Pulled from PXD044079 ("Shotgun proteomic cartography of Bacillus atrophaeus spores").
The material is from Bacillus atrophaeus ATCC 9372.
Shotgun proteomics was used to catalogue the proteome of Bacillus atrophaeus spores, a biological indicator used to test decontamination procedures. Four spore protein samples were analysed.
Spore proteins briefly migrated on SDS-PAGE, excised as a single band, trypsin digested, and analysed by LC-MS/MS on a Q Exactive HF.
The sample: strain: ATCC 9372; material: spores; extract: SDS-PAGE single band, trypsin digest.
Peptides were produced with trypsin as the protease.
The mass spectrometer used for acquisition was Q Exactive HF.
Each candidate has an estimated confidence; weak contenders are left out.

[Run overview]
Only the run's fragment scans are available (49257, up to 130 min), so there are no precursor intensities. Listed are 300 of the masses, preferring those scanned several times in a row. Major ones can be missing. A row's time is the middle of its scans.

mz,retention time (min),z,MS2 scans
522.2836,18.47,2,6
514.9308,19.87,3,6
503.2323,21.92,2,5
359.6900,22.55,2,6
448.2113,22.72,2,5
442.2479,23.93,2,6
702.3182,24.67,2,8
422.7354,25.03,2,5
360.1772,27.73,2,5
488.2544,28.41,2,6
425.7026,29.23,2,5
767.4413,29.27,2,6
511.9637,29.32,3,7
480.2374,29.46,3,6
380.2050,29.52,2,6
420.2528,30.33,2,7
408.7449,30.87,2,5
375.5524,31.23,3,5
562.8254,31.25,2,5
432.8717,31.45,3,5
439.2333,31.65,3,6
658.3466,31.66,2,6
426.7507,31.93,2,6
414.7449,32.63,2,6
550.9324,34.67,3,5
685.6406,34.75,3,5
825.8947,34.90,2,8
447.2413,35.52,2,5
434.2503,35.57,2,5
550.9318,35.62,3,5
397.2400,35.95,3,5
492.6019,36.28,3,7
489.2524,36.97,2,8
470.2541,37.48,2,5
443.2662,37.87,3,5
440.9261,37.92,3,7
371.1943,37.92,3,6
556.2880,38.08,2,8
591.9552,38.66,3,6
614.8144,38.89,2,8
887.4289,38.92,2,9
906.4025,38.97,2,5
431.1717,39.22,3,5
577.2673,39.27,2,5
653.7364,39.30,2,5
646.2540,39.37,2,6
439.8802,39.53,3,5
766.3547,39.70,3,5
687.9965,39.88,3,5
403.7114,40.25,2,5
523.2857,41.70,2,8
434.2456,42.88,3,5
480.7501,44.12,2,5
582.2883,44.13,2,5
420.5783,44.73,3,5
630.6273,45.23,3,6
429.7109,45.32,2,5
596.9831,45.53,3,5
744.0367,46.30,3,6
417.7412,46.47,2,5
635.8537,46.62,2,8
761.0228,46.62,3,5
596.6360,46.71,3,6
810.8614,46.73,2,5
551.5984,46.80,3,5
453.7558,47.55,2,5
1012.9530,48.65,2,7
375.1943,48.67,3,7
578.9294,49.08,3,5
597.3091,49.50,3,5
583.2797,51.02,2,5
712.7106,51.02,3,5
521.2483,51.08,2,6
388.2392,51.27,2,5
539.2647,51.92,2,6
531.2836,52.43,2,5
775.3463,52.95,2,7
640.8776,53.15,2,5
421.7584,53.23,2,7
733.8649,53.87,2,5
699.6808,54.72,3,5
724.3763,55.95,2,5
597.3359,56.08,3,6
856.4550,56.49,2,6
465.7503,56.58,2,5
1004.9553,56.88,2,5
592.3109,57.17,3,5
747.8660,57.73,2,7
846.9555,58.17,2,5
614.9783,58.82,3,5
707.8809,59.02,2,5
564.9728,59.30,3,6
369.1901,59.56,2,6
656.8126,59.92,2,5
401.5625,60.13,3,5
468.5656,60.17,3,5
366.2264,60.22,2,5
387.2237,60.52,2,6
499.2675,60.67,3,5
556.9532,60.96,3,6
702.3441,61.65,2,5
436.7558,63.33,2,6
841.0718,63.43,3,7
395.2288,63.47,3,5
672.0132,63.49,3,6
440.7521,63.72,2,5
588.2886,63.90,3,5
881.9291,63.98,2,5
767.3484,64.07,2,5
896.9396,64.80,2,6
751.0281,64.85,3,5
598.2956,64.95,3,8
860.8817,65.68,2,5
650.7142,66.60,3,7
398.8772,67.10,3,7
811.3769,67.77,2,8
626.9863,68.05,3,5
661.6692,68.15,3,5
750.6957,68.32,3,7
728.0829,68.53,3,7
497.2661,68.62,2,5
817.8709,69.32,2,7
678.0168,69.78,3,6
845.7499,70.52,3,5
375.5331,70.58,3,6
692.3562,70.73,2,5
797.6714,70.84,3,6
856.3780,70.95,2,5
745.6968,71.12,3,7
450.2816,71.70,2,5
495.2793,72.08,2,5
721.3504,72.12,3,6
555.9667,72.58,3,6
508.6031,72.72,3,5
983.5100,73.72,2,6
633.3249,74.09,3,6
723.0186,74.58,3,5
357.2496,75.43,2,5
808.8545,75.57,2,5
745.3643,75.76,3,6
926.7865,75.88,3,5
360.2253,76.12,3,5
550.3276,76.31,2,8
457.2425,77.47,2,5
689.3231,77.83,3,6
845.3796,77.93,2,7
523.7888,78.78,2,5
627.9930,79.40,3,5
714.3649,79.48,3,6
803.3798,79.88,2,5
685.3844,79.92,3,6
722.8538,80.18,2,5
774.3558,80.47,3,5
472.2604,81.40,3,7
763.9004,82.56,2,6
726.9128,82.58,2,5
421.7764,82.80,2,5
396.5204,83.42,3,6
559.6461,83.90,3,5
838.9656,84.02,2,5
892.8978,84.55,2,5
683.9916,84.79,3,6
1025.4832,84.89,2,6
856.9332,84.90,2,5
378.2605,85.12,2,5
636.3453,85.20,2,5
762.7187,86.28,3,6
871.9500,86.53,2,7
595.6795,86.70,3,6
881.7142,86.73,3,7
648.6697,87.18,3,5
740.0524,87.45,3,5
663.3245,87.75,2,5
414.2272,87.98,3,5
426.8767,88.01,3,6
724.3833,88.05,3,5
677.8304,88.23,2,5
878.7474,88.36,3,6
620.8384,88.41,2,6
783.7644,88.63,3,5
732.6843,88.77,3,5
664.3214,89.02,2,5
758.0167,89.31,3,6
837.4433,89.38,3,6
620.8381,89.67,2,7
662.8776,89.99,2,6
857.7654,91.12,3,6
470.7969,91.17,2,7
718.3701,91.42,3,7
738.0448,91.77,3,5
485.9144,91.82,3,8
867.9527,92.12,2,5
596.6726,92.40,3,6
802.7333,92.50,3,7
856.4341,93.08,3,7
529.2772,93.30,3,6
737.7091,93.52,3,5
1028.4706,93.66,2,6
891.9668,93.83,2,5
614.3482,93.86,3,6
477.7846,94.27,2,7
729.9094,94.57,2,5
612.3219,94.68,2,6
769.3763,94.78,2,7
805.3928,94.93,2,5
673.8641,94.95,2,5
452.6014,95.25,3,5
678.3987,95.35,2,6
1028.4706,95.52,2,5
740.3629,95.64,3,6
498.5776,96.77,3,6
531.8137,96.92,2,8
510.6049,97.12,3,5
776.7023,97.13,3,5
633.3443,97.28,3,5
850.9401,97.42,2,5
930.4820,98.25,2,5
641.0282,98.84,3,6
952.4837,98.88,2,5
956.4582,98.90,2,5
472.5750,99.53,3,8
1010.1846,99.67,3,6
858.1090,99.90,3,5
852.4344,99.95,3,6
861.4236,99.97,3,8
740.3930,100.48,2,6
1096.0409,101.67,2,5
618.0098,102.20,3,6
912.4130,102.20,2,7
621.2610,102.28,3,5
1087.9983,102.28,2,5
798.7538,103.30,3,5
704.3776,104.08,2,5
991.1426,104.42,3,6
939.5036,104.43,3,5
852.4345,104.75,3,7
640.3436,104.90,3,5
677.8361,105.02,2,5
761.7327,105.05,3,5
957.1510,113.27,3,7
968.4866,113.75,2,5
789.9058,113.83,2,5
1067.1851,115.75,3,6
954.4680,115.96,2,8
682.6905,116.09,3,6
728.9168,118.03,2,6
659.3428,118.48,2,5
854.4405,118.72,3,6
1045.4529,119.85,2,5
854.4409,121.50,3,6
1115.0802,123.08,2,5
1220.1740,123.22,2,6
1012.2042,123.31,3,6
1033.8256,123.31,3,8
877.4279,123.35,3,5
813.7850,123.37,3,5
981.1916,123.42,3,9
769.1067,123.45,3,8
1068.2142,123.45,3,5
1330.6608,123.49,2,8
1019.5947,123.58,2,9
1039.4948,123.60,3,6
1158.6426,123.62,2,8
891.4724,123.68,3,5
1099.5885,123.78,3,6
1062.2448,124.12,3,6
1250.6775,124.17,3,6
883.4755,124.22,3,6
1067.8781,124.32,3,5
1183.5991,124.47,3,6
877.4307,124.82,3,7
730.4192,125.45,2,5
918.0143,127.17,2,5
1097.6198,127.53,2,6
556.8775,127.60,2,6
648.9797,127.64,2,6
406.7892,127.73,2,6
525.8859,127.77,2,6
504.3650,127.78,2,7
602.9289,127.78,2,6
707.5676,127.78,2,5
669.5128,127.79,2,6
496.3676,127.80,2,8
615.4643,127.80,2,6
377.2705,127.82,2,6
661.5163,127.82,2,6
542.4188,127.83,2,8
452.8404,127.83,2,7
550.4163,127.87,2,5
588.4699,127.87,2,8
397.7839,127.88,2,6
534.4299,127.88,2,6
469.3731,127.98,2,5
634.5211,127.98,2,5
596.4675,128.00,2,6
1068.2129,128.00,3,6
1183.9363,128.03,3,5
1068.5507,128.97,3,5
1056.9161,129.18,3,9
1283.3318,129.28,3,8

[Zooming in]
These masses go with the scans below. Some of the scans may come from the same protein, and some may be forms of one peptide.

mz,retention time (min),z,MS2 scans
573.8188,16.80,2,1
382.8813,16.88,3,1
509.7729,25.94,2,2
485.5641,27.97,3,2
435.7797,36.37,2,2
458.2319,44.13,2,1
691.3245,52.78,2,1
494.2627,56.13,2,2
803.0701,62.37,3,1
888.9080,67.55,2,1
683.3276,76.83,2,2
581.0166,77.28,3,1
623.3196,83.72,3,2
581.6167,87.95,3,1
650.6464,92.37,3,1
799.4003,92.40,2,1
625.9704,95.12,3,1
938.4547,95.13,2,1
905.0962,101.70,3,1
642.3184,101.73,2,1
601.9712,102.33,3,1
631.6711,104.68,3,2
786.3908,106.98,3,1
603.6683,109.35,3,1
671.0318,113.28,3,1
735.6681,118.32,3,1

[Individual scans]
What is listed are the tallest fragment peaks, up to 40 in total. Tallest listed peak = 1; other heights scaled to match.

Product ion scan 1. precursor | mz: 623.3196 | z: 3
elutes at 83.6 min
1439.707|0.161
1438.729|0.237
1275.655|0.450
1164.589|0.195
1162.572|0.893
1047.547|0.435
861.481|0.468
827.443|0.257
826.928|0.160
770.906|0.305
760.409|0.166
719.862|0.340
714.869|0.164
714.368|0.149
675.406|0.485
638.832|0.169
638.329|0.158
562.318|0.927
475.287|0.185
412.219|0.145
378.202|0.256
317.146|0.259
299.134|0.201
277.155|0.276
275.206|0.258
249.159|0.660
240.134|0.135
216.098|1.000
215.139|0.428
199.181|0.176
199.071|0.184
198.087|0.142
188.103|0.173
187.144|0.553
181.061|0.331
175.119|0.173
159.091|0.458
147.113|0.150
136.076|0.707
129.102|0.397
Peak assignments:
m/z 147.113: y1 +K
m/z 275.206: y2 +K
m/z 475.287: y4 +AE
m/z 562.318: y5 +S
m/z 675.406: y6 +I
m/z 861.481: y7 +W
m/z 1047.547: y9 +GE
m/z 1162.572: y10 +D
m/z 1275.655: y11 +I
m/z 638.329: y11++
m/z 1438.729: y12 +Y
m/z 719.862: y12++
m/z 826.928: y14++ +TL
m/z 216.098: b2 +SQ
m/z 317.146: b3 +T
m/z 129.102: y1-H2O
m/z 198.087: b2-H2O
m/z 199.071: b2-NH3
m/z 299.134: b3-H2O
m/z 412.219: b4-H2O
m/z 188.103: a2
m/z 187.144: TL-CO internal
m/z 215.139: TL internal
m/z 249.159: LY-CO internal
m/z 277.155: LY internal
m/z 378.202: TLY internal
m/z 136.076: imm Y
m/z 159.091: imm W
m/z 638.832: y11++ M+1
Best candidate: SQTLYIDGEWISAEKK
Posterior probability: 99%

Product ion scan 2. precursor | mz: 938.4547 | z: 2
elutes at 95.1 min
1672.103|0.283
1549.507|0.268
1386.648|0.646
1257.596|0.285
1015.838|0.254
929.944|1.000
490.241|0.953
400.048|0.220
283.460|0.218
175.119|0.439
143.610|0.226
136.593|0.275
Peak assignments:
m/z 175.119: y1 +R
m/z 1386.648: y12
m/z 490.241: b4
m/z 929.944: parent-NH3++
Best candidate: RAFDEGEWSNLPGLER
Posterior probability: 60%

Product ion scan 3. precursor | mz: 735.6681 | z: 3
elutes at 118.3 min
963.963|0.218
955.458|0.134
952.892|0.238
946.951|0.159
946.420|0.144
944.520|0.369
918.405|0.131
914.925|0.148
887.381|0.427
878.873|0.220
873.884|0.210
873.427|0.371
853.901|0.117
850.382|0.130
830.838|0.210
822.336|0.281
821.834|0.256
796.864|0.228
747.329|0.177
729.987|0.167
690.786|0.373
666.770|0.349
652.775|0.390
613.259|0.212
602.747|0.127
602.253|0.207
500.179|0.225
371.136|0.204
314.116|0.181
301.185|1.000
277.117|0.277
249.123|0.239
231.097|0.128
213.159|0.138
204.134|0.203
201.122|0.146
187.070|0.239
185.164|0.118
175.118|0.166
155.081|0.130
Peak assignments: nothing assigned
Best candidate: no reliable match

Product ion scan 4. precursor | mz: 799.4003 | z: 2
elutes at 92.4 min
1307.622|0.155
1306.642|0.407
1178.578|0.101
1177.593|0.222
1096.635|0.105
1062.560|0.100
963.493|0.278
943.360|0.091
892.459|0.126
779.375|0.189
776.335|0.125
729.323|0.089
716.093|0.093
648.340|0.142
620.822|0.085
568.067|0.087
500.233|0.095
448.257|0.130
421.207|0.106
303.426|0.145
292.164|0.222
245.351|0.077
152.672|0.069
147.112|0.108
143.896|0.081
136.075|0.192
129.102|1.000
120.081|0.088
Peak assignments:
m/z 147.112: y1 +K
m/z 448.257: y4 +MGL
m/z 648.340: y6 +AE
m/z 779.375: y7 +M
m/z 892.459: y8 +L
m/z 963.493: y9 +A
m/z 1062.560: y10 +V
m/z 1177.593: y11 +D
m/z 1306.642: y12 +E
m/z 292.164: b2 +YK
m/z 421.207: b3 +E
m/z 129.102: y1-H2O
m/z 136.075: imm Y
Best candidate: YKEDVALMAEMGLK
Posterior probability: 99%

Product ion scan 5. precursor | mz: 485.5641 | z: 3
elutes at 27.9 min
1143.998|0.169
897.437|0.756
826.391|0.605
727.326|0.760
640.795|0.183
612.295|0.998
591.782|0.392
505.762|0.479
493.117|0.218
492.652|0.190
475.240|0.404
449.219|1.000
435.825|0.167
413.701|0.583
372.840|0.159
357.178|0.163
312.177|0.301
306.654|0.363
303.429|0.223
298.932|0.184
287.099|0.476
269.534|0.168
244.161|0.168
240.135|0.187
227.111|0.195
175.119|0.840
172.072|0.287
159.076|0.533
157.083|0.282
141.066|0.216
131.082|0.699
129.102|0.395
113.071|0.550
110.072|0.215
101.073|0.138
Peak assignments:
m/z 175.119: y1 +R
m/z 312.177: y2 +H
m/z 475.240: y3 +Y
m/z 612.295: y4 +H
m/z 306.654: y4++
m/z 727.326: y5 +D
m/z 826.391: y6 +V
m/z 413.701: y6++
m/z 897.437: y7 +A
m/z 449.219: y7++
m/z 505.762: y8++ +I
m/z 591.782: y10++ +GD
m/z 159.076: b2 +GT
m/z 141.066: b2-H2O
m/z 131.082: a2
m/z 172.072: NG internal
m/z 287.099: NGD internal
m/z 357.178: GDIA internal
m/z 110.072: imm H
Best candidate: GTNGDIAVDHYHR
Posterior probability: 99%

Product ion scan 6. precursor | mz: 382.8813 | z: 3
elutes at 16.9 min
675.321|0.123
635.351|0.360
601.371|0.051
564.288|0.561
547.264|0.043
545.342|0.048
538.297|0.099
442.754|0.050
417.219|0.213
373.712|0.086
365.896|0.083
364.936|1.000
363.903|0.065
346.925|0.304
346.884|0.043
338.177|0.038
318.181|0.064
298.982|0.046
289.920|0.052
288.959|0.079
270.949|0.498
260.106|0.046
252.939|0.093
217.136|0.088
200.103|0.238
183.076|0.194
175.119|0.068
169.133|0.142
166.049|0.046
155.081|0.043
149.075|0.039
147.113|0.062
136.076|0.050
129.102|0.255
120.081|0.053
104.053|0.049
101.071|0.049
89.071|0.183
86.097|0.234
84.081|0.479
Peak assignments:
m/z 147.113: y1 +K
m/z 545.342: y5
m/z 129.102: y1-H2O
m/z 442.754: y9-H2O++
m/z 217.136: a2
m/z 84.081: imm K-NH3
m/z 86.097: imm L/I
m/z 101.071: imm Q
m/z 104.053: imm M
Best candidate: IMQAASGNVKK
Posterior probability: 60%

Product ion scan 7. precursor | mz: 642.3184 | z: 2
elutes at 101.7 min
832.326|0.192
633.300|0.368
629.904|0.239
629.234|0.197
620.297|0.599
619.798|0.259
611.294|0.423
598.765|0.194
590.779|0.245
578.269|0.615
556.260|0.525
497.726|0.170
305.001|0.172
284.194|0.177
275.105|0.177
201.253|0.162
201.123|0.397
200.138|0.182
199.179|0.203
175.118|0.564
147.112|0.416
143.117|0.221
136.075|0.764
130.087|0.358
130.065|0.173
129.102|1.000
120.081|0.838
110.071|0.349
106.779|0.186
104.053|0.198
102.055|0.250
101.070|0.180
Peak assignments: nothing assigned
Best candidate: unidentified

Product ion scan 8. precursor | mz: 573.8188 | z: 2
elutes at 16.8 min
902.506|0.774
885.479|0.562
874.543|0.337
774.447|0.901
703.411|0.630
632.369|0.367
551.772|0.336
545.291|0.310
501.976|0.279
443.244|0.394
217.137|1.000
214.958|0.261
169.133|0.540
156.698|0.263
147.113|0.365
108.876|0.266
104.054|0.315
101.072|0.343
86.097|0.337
Peak assignments:
m/z 147.113: y1 +K
m/z 632.369: y6
m/z 703.411: y7 +A
m/z 774.447: y8 +A
m/z 902.506: y9 +Q
m/z 885.479: y9-NH3
m/z 443.244: y9-NH3++
m/z 217.137: a2
m/z 86.097: imm L/I
m/z 101.072: imm Q
m/z 104.054: imm M
Best candidate: IMQAASGNVKK
Posterior probability: 99%

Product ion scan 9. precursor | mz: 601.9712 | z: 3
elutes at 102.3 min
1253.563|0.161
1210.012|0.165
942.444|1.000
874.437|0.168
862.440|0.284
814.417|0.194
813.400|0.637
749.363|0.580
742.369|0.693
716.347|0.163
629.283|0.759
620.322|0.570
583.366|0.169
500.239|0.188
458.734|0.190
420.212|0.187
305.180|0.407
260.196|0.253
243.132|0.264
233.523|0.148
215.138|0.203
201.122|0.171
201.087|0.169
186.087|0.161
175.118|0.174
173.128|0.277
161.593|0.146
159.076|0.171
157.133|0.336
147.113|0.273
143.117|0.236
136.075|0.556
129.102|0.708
Peak assignments:
m/z 147.113: y1 +K
m/z 305.180: y3 +TG
m/z 420.212: y4 +D
m/z 620.322: y6 +SL
m/z 749.363: y7 +E
m/z 862.440: y8 +L
m/z 500.239: b4
m/z 629.283: b5 +E
m/z 742.369: b6 +L
m/z 813.400: b7 +A
m/z 942.444: b8 +E
m/z 129.102: y1-H2O
m/z 159.076: TG internal
m/z 173.128: SL-CO internal
m/z 201.087: AE internal
m/z 201.122: SL internal
m/z 215.138: EL-CO internal
m/z 243.132: EL internal
Best candidate: RDLDELAELESLDTGK
Posterior probability: 99%

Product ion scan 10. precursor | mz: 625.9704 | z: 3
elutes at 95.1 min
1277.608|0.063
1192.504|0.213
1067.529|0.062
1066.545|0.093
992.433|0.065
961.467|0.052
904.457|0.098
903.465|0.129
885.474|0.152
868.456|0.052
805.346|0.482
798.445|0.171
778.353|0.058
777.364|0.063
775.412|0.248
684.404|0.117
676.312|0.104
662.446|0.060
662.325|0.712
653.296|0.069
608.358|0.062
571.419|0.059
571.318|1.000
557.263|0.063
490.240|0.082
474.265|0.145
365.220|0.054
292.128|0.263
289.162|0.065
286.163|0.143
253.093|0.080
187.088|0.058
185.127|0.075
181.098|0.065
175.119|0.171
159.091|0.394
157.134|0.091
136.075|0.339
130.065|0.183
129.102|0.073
Peak assignments:
m/z 175.119: y1 +R
m/z 474.265: y4 +GLE
m/z 571.318: y5 +P
m/z 286.163: y5++
m/z 684.404: y6 +L
m/z 798.445: y7 +N
m/z 885.474: y8 +S
m/z 490.240: b4
m/z 805.346: b7 +EGE
m/z 1192.504: b10 +WSN
m/z 653.296: b11++ +L
m/z 868.456: y8-NH3
m/z 159.091: imm W
Best candidate: RAFDEGEWSNLPGLER
Posterior probability: 99%

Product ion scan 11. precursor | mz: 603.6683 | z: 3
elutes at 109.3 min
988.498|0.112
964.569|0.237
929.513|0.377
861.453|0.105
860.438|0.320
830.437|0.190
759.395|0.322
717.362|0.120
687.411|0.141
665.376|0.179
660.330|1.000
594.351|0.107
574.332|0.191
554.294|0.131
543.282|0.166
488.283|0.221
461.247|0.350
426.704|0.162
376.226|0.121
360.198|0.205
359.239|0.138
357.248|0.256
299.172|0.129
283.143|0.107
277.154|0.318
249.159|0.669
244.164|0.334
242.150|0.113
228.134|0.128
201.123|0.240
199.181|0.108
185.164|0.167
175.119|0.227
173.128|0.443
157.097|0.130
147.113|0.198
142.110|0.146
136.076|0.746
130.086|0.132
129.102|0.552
Peak assignments:
m/z 175.119: y1 +R
m/z 359.239: y3 +LA
m/z 488.283: y4 +E
m/z 660.330: y6 +GD
m/z 759.395: y7 +V
m/z 860.438: y8 +T
m/z 988.498: y10 +GA
m/z 543.282: y11++ +P
m/z 157.097: b2 +GV
m/z 228.134: b3 +A
m/z 129.102: a2
m/z 299.172: ANL internal
Best candidate: GVANLVLGPGATVGDELAR
Posterior probability: 99%
Likely co-fragmented peptide: YIVLYFYPK, 2+, precursor 603.33. Ions: y1 147.113, y2 244.164, b2 277.154, y4 554.294, y5 717.362, y6 830.437, y7 929.513

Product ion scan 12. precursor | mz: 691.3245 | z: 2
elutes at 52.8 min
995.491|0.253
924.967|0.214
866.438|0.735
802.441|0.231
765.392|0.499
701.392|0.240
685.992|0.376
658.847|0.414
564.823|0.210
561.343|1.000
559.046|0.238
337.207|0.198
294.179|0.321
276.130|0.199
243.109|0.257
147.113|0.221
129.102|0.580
Peak assignments:
m/z 147.113: y1 +K
m/z 294.179: y2 +F
m/z 561.343: y5 +PGL
m/z 765.392: y7 +GM[+15.9949]
m/z 866.438: y8 +T
m/z 995.491: y9 +E
m/z 129.102: y1-H2O
m/z 802.441: y8-CH4SO
m/z 243.109: NQ internal
Best candidate: GSNQETGM[+15.9949]PGLFK
Posterior probability: 99%

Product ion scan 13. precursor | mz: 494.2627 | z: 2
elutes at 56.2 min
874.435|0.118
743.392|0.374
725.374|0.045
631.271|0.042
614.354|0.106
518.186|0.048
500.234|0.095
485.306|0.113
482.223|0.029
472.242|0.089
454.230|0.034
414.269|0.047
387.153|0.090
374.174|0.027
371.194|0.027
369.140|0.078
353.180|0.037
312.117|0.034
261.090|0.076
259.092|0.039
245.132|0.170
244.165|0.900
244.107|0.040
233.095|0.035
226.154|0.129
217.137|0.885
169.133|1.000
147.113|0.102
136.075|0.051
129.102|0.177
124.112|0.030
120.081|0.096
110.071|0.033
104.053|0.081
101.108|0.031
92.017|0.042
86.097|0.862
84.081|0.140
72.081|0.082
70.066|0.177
Peak assignments:
m/z 147.113: y1 +K
m/z 244.165: y2 +P
m/z 414.269: y4 +GI
m/z 485.306: y5 +A
m/z 614.354: y6 +E
m/z 743.392: y7 +E
m/z 874.435: y8 +M
m/z 245.132: b2 +LM
m/z 374.174: b3 +E
m/z 631.271: b6 +EAG
m/z 129.102: y1-H2O
m/z 226.154: y2-H2O
m/z 725.374: y7-H2O
m/z 217.137: a2
m/z 233.095: ME-CO internal
m/z 259.092: EE internal
m/z 261.090: ME internal
m/z 371.194: EAGI internal
m/z 387.153: EEAG internal
m/z 70.066: imm P
m/z 84.081: imm K-NH3
m/z 86.097: imm L/I
m/z 101.108: imm K
m/z 104.053: imm M
Best candidate: LMEEAGIPK
Posterior probability: 99%

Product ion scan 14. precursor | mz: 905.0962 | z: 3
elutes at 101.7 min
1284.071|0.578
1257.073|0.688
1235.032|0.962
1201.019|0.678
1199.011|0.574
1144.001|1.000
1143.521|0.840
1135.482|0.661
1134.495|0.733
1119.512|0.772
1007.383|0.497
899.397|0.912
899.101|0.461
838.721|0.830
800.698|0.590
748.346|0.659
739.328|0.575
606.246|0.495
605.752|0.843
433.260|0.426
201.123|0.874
Peak assignments:
m/z 1119.512: y10
m/z 1143.521: y20++
m/z 1257.073: y22++ +IN
m/z 201.123: b2 +SI
m/z 1199.011: b21++
m/z 1284.071: b23++ +AV
m/z 1134.495: y20-H2O++
m/z 899.101: parent-H2O+++
m/z 899.397: parent-NH3+++
Best candidate: SIINPFNQEEIATVSEGEREDAVK plus a potassium ion in place of a proton (+37.956 Da), site not determined
Posterior probability: 40%

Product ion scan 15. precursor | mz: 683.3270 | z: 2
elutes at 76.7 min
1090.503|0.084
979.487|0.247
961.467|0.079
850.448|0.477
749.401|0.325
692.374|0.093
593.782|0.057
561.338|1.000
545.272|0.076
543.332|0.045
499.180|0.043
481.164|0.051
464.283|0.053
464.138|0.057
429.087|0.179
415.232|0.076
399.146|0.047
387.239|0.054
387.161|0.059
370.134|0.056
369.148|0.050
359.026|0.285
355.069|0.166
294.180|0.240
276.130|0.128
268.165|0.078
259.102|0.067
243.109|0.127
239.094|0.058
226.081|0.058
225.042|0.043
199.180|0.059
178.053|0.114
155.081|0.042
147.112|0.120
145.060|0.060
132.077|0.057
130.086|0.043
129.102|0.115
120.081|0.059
Relative to scan 12, this peptide measures about 15.99 Da lighter. Recurring here: scan 12's y1, y2 and y5. Moved by the same mass: that scan's y7 to 749.401, y8 to 850.448, y9 to 979.487.
Peak assignments:
m/z 147.112: y1 +K
m/z 294.180: y2 +F
m/z 464.283: y4 +GL
m/z 561.338: y5 +P
m/z 692.374: y6 +M
m/z 749.401: y7 +G
m/z 850.448: y8 +T
m/z 979.487: y9 +E
m/z 145.060: b2 +GS
m/z 259.102: b3 +N
m/z 387.161: b4 +Q
m/z 129.102: y1-H2O
m/z 130.086: y1-NH3
m/z 545.272: y10-H2O++
m/z 369.148: b4-H2O
m/z 370.134: b4-NH3
m/z 499.180: b5-NH3
m/z 155.081: PG internal
m/z 243.109: NQ internal
m/z 268.165: PGL internal
m/z 415.232: PGLF internal
m/z 120.081: imm F
Best candidate: GSNQETGMPGLFK
Posterior probability: 99%

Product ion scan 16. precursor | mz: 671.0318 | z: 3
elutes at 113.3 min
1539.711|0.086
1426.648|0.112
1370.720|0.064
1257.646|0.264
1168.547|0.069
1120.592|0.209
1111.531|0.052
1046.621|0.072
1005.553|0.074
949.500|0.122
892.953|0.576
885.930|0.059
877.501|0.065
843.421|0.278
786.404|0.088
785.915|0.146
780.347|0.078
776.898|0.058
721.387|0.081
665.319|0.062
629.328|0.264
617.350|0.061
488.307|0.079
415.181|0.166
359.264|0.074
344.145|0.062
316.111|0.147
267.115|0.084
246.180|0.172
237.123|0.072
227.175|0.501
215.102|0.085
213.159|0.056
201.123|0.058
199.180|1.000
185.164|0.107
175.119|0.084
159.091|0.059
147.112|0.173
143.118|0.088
Peak assignments:
m/z 147.112: y1 +K
m/z 246.180: y2 +V
m/z 359.264: y3 +I
m/z 488.307: y4 +E
m/z 617.350: y5 +E
m/z 877.501: y7 +FL
m/z 1005.553: y8 +Q
m/z 1120.592: y9 +D
m/z 1257.646: y10 +H
m/z 629.328: y10++
m/z 1370.720: y11 +I
m/z 721.387: y12++ +A
m/z 785.915: y13++ +E
m/z 843.421: y14++ +D
m/z 892.953: y15++ +V
m/z 949.500: y16++ +L
m/z 227.175: b2 +LL
m/z 776.898: y13-H2O++
m/z 199.180: a2
m/z 185.164: LV-CO internal
m/z 213.159: LV internal
m/z 215.102: VD internal
m/z 316.111: DEA internal
m/z 344.145: VDE internal
m/z 415.181: VDEA internal
Best candidate: LLVDEAIHDQFLEEIVK
Posterior probability: 99%

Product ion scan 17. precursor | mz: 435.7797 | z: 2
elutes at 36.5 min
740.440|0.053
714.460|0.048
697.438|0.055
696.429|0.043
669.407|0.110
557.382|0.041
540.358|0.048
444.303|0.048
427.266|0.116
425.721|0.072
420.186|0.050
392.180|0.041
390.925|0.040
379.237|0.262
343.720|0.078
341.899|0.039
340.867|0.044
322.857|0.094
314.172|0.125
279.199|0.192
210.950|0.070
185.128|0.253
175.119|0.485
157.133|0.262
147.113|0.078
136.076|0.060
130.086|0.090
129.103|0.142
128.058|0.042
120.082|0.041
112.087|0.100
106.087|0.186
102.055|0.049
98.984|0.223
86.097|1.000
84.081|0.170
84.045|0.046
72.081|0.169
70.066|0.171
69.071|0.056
Peak assignments:
m/z 175.119: y1 +R
m/z 444.303: y3 +IR
m/z 557.382: y4 +L
m/z 279.199: y4++
m/z 343.720: y5++ +E
m/z 379.237: y6++ +A
m/z 185.128: b2 +IA
m/z 314.172: b3 +E
m/z 696.429: b6 +LIR
m/z 540.358: y4-NH3
m/z 669.407: y5-NH3
m/z 740.440: y6-NH3
m/z 157.133: a2
m/z 427.266: parent-NH3++
m/z 84.045: imm E-H2O
m/z 86.097: imm L/I
m/z 102.055: imm E
m/z 112.087: imm R-NH3
Best candidate: IAELIRR
Posterior probability: 99%

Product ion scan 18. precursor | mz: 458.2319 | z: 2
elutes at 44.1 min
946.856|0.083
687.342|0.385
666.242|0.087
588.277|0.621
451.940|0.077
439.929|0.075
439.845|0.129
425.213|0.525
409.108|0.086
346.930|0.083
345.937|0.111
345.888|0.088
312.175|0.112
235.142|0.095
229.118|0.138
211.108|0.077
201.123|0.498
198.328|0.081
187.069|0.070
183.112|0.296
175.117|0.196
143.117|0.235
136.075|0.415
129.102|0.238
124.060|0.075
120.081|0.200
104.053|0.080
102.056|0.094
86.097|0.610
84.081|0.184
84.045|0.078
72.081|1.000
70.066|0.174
Peak assignments:
m/z 175.117: y1 +R
m/z 425.213: y3 +SY
m/z 588.277: y4 +Y
m/z 687.342: y5 +V
m/z 229.118: b2 +EV
m/z 211.108: b2-H2O
m/z 102.056: a1
m/z 201.123: a2
m/z 72.081: imm V
m/z 84.045: imm E-H2O
m/z 136.075: imm Y
Best candidate: EVVYSYR
Posterior probability: 99%

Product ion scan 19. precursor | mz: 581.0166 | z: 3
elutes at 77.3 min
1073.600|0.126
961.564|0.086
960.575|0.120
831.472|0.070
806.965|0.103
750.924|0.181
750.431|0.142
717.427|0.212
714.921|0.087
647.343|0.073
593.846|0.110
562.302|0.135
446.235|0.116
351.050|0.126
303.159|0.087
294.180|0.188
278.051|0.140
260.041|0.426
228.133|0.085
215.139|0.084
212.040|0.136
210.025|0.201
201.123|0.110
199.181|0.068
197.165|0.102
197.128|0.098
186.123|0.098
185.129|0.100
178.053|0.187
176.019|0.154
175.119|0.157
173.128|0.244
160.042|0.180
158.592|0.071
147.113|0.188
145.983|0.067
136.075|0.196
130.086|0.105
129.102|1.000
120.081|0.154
Peak assignments:
m/z 147.113: y1 +K
m/z 294.180: y2 +F
m/z 197.128: y3++ +V
m/z 717.427: y6 +PNI
m/z 831.472: y7 +N
m/z 1073.600: y10 +GGK
m/z 593.846: y11++ +L
m/z 714.921: y13++ +LE
m/z 750.431: y14++ +A
m/z 806.965: y15++ +I
m/z 129.102: y1-H2O
m/z 130.086: y1-NH3
m/z 228.133: LGG internal
m/z 120.081: imm F
Best candidate: KIALELGGKNPNIVFK
Posterior probability: 99%

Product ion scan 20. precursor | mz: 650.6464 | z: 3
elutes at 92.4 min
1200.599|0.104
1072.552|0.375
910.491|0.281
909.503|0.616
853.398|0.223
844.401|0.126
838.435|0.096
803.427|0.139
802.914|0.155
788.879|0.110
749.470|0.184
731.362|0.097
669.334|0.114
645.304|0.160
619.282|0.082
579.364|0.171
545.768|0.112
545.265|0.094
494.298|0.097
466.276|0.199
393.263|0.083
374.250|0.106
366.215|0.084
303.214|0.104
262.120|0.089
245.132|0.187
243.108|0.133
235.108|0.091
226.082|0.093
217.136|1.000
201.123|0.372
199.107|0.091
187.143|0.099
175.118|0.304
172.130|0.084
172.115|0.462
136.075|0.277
Peak assignments:
m/z 175.118: y1 +R
m/z 303.214: y2 +K
m/z 466.276: y3 +Y
m/z 579.364: y4 +L
m/z 749.470: y6 +VA
m/z 909.503: y7 +C[+57.0215]
m/z 1072.552: y8 +Y
m/z 1200.599: y9 +Q
m/z 731.362: y11++ +FN
m/z 788.879: y12++ +D
m/z 853.398: y13++ +E
m/z 245.132: b2 +MI
m/z 844.401: y13-H2O++
m/z 217.136: a2
m/z 243.108: NQ internal
m/z 262.120: FN internal
m/z 136.075: imm Y
Best candidate: MIEDFNQYC[+57.0215]VALYKR
Posterior probability: 99%

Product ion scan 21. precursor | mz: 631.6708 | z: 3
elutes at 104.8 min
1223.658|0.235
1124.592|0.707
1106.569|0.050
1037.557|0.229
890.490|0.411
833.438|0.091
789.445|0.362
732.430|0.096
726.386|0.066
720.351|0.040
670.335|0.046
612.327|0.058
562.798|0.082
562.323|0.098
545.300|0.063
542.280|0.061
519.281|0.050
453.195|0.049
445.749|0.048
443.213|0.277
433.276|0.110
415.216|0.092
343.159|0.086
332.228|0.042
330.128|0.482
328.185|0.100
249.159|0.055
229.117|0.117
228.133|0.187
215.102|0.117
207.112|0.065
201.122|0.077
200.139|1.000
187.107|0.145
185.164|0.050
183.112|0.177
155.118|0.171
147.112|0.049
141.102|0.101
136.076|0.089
Peak assignments:
m/z 147.112: y1 +K
m/z 332.228: y3 +GK
m/z 433.276: y4 +T
m/z 562.323: y5 +E
m/z 732.430: y7 +GI
m/z 789.445: y8 +G
m/z 890.490: y9 +T
m/z 445.749: y9++
m/z 1037.557: y10 +F
m/z 519.281: y10++
m/z 1124.592: y11 +S
m/z 562.798: y11++
m/z 1223.658: y12 +V
m/z 612.327: y12++
m/z 726.386: y14++ +DL
m/z 833.438: y16++ +DV
m/z 228.133: b2 +NI
m/z 343.159: b3 +D
m/z 670.335: b6 +VDL
m/z 1106.569: y11-H2O
m/z 200.139: a2
m/z 187.107: VS internal
m/z 201.122: ID-CO internal
m/z 215.102: DV internal
m/z 229.117: ID internal
m/z 328.185: IDV internal
m/z 330.128: DVD internal
m/z 415.216: DLVS internal
m/z 443.213: IDVD internal
Best candidate: NIDVDLVSFTGGIETGKK
Posterior probability: 99%

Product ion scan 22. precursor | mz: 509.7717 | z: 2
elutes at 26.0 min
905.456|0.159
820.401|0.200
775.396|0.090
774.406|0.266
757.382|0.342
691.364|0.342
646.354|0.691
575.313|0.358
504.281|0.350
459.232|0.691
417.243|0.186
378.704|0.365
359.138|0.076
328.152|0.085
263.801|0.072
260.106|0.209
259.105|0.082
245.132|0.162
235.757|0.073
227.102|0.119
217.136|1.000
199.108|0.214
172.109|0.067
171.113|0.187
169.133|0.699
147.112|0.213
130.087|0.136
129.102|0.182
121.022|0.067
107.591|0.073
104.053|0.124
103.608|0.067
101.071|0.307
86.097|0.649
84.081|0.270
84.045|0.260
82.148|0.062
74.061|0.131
Against scan 8, this peptide measures about 128.09 Da lighter. Recurring here: that scan's y1. Moved by the same mass: that scan's y6 to 504.281 (y5 here), y7 to 575.313 (y6 here), y8 to 646.354 (y7 here), y9 to 774.406 (y8 here).
Peak assignments:
m/z 147.112: y1 +K
m/z 417.243: y4 +GNV
m/z 504.281: y5 +S
m/z 575.313: y6 +A
m/z 646.354: y7 +A
m/z 774.406: y8 +Q
m/z 905.456: y9 +M
m/z 245.132: b2 +IM
m/z 129.102: y1-H2O
m/z 130.087: y1-NH3
m/z 757.382: y8-NH3
m/z 378.704: y8-H2O++
m/z 217.136: a2
m/z 259.105: SGN internal
m/z 260.106: MQ internal
m/z 84.045: imm Q-NH3
m/z 84.081: imm K-NH3
m/z 86.097: imm L/I
m/z 101.071: imm Q
m/z 104.053: imm M
Best candidate: IMQAASGNVK
Posterior probability: 99%

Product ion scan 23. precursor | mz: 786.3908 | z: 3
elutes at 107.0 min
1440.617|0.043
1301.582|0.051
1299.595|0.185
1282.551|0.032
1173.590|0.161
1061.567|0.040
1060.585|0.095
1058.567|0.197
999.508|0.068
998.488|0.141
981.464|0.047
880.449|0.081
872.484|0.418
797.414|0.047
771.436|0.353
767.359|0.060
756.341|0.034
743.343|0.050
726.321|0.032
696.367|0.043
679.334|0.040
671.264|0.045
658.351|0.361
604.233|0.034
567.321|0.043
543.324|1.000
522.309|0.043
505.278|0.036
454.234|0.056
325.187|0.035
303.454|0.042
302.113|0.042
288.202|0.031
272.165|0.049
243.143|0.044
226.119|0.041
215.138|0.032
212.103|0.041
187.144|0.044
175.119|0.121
Peak assignments:
m/z 175.119: y1 +R
m/z 288.202: y2 +L
m/z 543.324: y5 +PTG
m/z 272.165: y5++
m/z 658.351: y6 +D
m/z 771.436: y7 +I
m/z 872.484: y8 +T
m/z 1058.567: y9 +W
m/z 1173.590: y10 +D
m/z 243.143: b2 +KN
m/z 567.321: b5 +PNL
m/z 696.367: b6 +E
m/z 797.414: b7 +T
m/z 998.488: b9 +SN
m/z 1299.595: b11 +WD
m/z 743.343: b12++ +W
m/z 226.119: b2-NH3
m/z 679.334: b6-NH3
m/z 981.464: b9-NH3
m/z 187.144: TI-CO internal
m/z 212.103: NP internal
m/z 215.138: TI internal
m/z 302.113: WD internal
m/z 325.187: PNL internal
Best candidate: KNPNLETSNWDWTIDPTGLR
Posterior probability: 99%

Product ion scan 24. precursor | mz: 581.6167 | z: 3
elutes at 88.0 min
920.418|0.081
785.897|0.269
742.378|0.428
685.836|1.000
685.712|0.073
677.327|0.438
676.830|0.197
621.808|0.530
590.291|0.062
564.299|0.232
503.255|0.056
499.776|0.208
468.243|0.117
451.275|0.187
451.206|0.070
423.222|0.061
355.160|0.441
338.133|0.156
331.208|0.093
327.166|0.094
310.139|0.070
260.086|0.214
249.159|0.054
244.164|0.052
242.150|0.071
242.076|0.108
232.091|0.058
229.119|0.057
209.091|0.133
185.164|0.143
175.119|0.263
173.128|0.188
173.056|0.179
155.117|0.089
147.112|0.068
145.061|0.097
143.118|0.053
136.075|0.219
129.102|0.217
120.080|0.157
Peak assignments:
m/z 175.119: y1 +R
m/z 499.776: y7++
m/z 564.299: y8++ +E
m/z 621.808: y9++ +D
m/z 685.836: y10++ +Q
m/z 742.378: y11++ +I
m/z 785.897: y12++ +S
m/z 173.056: b2 +DG
m/z 260.086: b3 +S
m/z 676.830: y10-H2O++
m/z 677.327: y10-NH3++
m/z 242.076: b3-H2O
m/z 355.160: b4-H2O
m/z 145.061: a2
m/z 232.091: a3
m/z 229.119: ID internal
m/z 242.150: IQ internal
m/z 136.075: imm Y
Best candidate: DGSIQDEYRIDYLR
Posterior probability: 99%

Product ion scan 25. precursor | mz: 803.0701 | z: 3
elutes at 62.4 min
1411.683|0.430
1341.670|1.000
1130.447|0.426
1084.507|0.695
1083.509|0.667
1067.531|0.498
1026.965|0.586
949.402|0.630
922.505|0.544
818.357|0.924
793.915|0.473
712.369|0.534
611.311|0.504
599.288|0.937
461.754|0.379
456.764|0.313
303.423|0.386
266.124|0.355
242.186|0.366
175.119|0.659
Peak assignments:
m/z 175.119: y1 +R
m/z 599.288: y5
m/z 712.369: y6 +I
m/z 922.505: y8 +PL
m/z 461.754: y8++
m/z 1411.683: y13
m/z 1026.965: y19++
m/z 1083.509: y20++ +L
m/z 242.186: b2 +IK
Best candidate: IKLGNGFHEDTESGPLISAEHR
Posterior probability: 90%

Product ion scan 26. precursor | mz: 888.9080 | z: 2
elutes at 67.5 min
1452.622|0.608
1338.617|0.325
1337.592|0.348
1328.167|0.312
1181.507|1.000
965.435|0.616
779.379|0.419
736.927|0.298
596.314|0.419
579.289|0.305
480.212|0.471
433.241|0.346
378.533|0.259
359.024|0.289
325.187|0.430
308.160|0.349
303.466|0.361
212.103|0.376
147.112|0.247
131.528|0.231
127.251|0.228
Peak assignments:
m/z 147.112: y1 +K
m/z 433.241: y4 +TGQ
m/z 779.379: y7 +MNT
m/z 965.435: y9 +GE
m/z 1181.507: y11 +SE
m/z 1337.592: y13 +GV
m/z 1452.622: y14 +D
m/z 212.103: b2 +NP
m/z 325.187: b3 +L
m/z 308.160: b3-NH3
m/z 480.212: b5-NH3
Best candidate: NPLDGVSEGEMNTTGQK
Posterior probability: 99%

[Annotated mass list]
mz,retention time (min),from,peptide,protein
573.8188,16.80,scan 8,IMQAASGNVKK,Betaine-aldehyde dehydrogenase (A0ABM5M0A5)
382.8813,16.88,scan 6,IMQAASGNVKK (uncertain),"Betaine-aldehyde dehydrogenase (A0ABM5M0A5), if the peptide is right"
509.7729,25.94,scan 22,IMQAASGNVK,Betaine-aldehyde dehydrogenase (A0ABM5M0A5)
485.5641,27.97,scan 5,GTNGDIAVDHYHR,Aryl-phospho-beta-d-glucosidase (A0ABM5M498)
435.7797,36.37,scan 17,IAELIRR,Betaine-aldehyde dehydrogenase (A0ABM5M0A5)
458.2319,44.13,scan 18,EVVYSYR,EcsC family protein (A0ABN3ZGD1)
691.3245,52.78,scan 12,GSNQETGM[+15.9949]PGLFK,Aryl-phospho-beta-d-glucosidase (A0ABM5M498)
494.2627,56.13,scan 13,LMEEAGIPK,Betaine-aldehyde dehydrogenase (A0ABM5M0A5)
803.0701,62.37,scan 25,IKLGNGFHEDTESGPLISAEHR,Betaine-aldehyde dehydrogenase (A0ABM5M0A5)
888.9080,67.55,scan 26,NPLDGVSEGEMNTTGQK,Aryl-phospho-beta-d-glucosidase (A0ABM5M498)
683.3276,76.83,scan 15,GSNQETGMPGLFK,Aryl-phospho-beta-d-glucosidase (A0ABM5M498)
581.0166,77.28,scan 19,KIALELGGKNPNIVFK,Betaine-aldehyde dehydrogenase (A0ABM5M0A5)
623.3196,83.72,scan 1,SQTLYIDGEWISAEKK,Betaine-aldehyde dehydrogenase (A0ABM5M0A5)
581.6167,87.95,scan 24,DGSIQDEYRIDYLR,Aryl-phospho-beta-d-glucosidase (A0ABM5M498)
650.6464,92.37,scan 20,MIEDFNQYC[+57.0215]VALYKR,Aryl-phospho-beta-d-glucosidase (A0ABM5M498)
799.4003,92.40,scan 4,YKEDVALMAEMGLK,Aryl-phospho-beta-d-glucosidase (A0ABM5M498)
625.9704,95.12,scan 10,RAFDEGEWSNLPGLER,Betaine-aldehyde dehydrogenase (A0ABM5M0A5)
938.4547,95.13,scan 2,RAFDEGEWSNLPGLER (uncertain),"Betaine-aldehyde dehydrogenase (A0ABM5M0A5), if the peptide is right"
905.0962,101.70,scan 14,"SIINPFNQEEIATVSEGEREDAVK, carrying a potassium ion in place of a proton (+37.956 Da) at an undetermined site (only a guess)","Betaine-aldehyde dehydrogenase (A0ABM5M0A5), if the peptide is right"
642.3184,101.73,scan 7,unlabelled,-
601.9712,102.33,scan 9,RDLDELAELESLDTGK,Betaine-aldehyde dehydrogenase (A0ABM5M0A5)
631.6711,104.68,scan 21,NIDVDLVSFTGGIETGKK,Betaine-aldehyde dehydrogenase (A0ABM5M0A5)
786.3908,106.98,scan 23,KNPNLETSNWDWTIDPTGLR,Aryl-phospho-beta-d-glucosidase (A0ABM5M498)
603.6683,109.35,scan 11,GVANLVLGPGATVGDELAR,Betaine-aldehyde dehydrogenase (A0ABM5M0A5)
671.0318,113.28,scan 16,LLVDEAIHDQFLEEIVK,Betaine-aldehyde dehydrogenase (A0ABM5M0A5)
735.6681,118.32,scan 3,unlabelled,-

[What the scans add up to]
- Scans 1, 8, 9, 10, 11, 13, 16, 17, 19, 21, 22 and 25: 12 peptides of Betaine-aldehyde dehydrogenase (BATR1942_13345, A0ABM5M0A5). These scans cover residues 2-17, 51-66, 73-94, 189-260, 289-305 and 310-331 of its 490 residues. Scans 2, 6 and 14 may belong here too.
- Scans 4, 5, 12, 15, 20, 23, 24 and 26: 7 peptides of Aryl-phospho-beta-d-glucosidase (BATR1942_20385, A0ABM5M498). These scans cover residues 51-77, 143-157, 309-338, 341-360 and 390-403 of its 478 residues.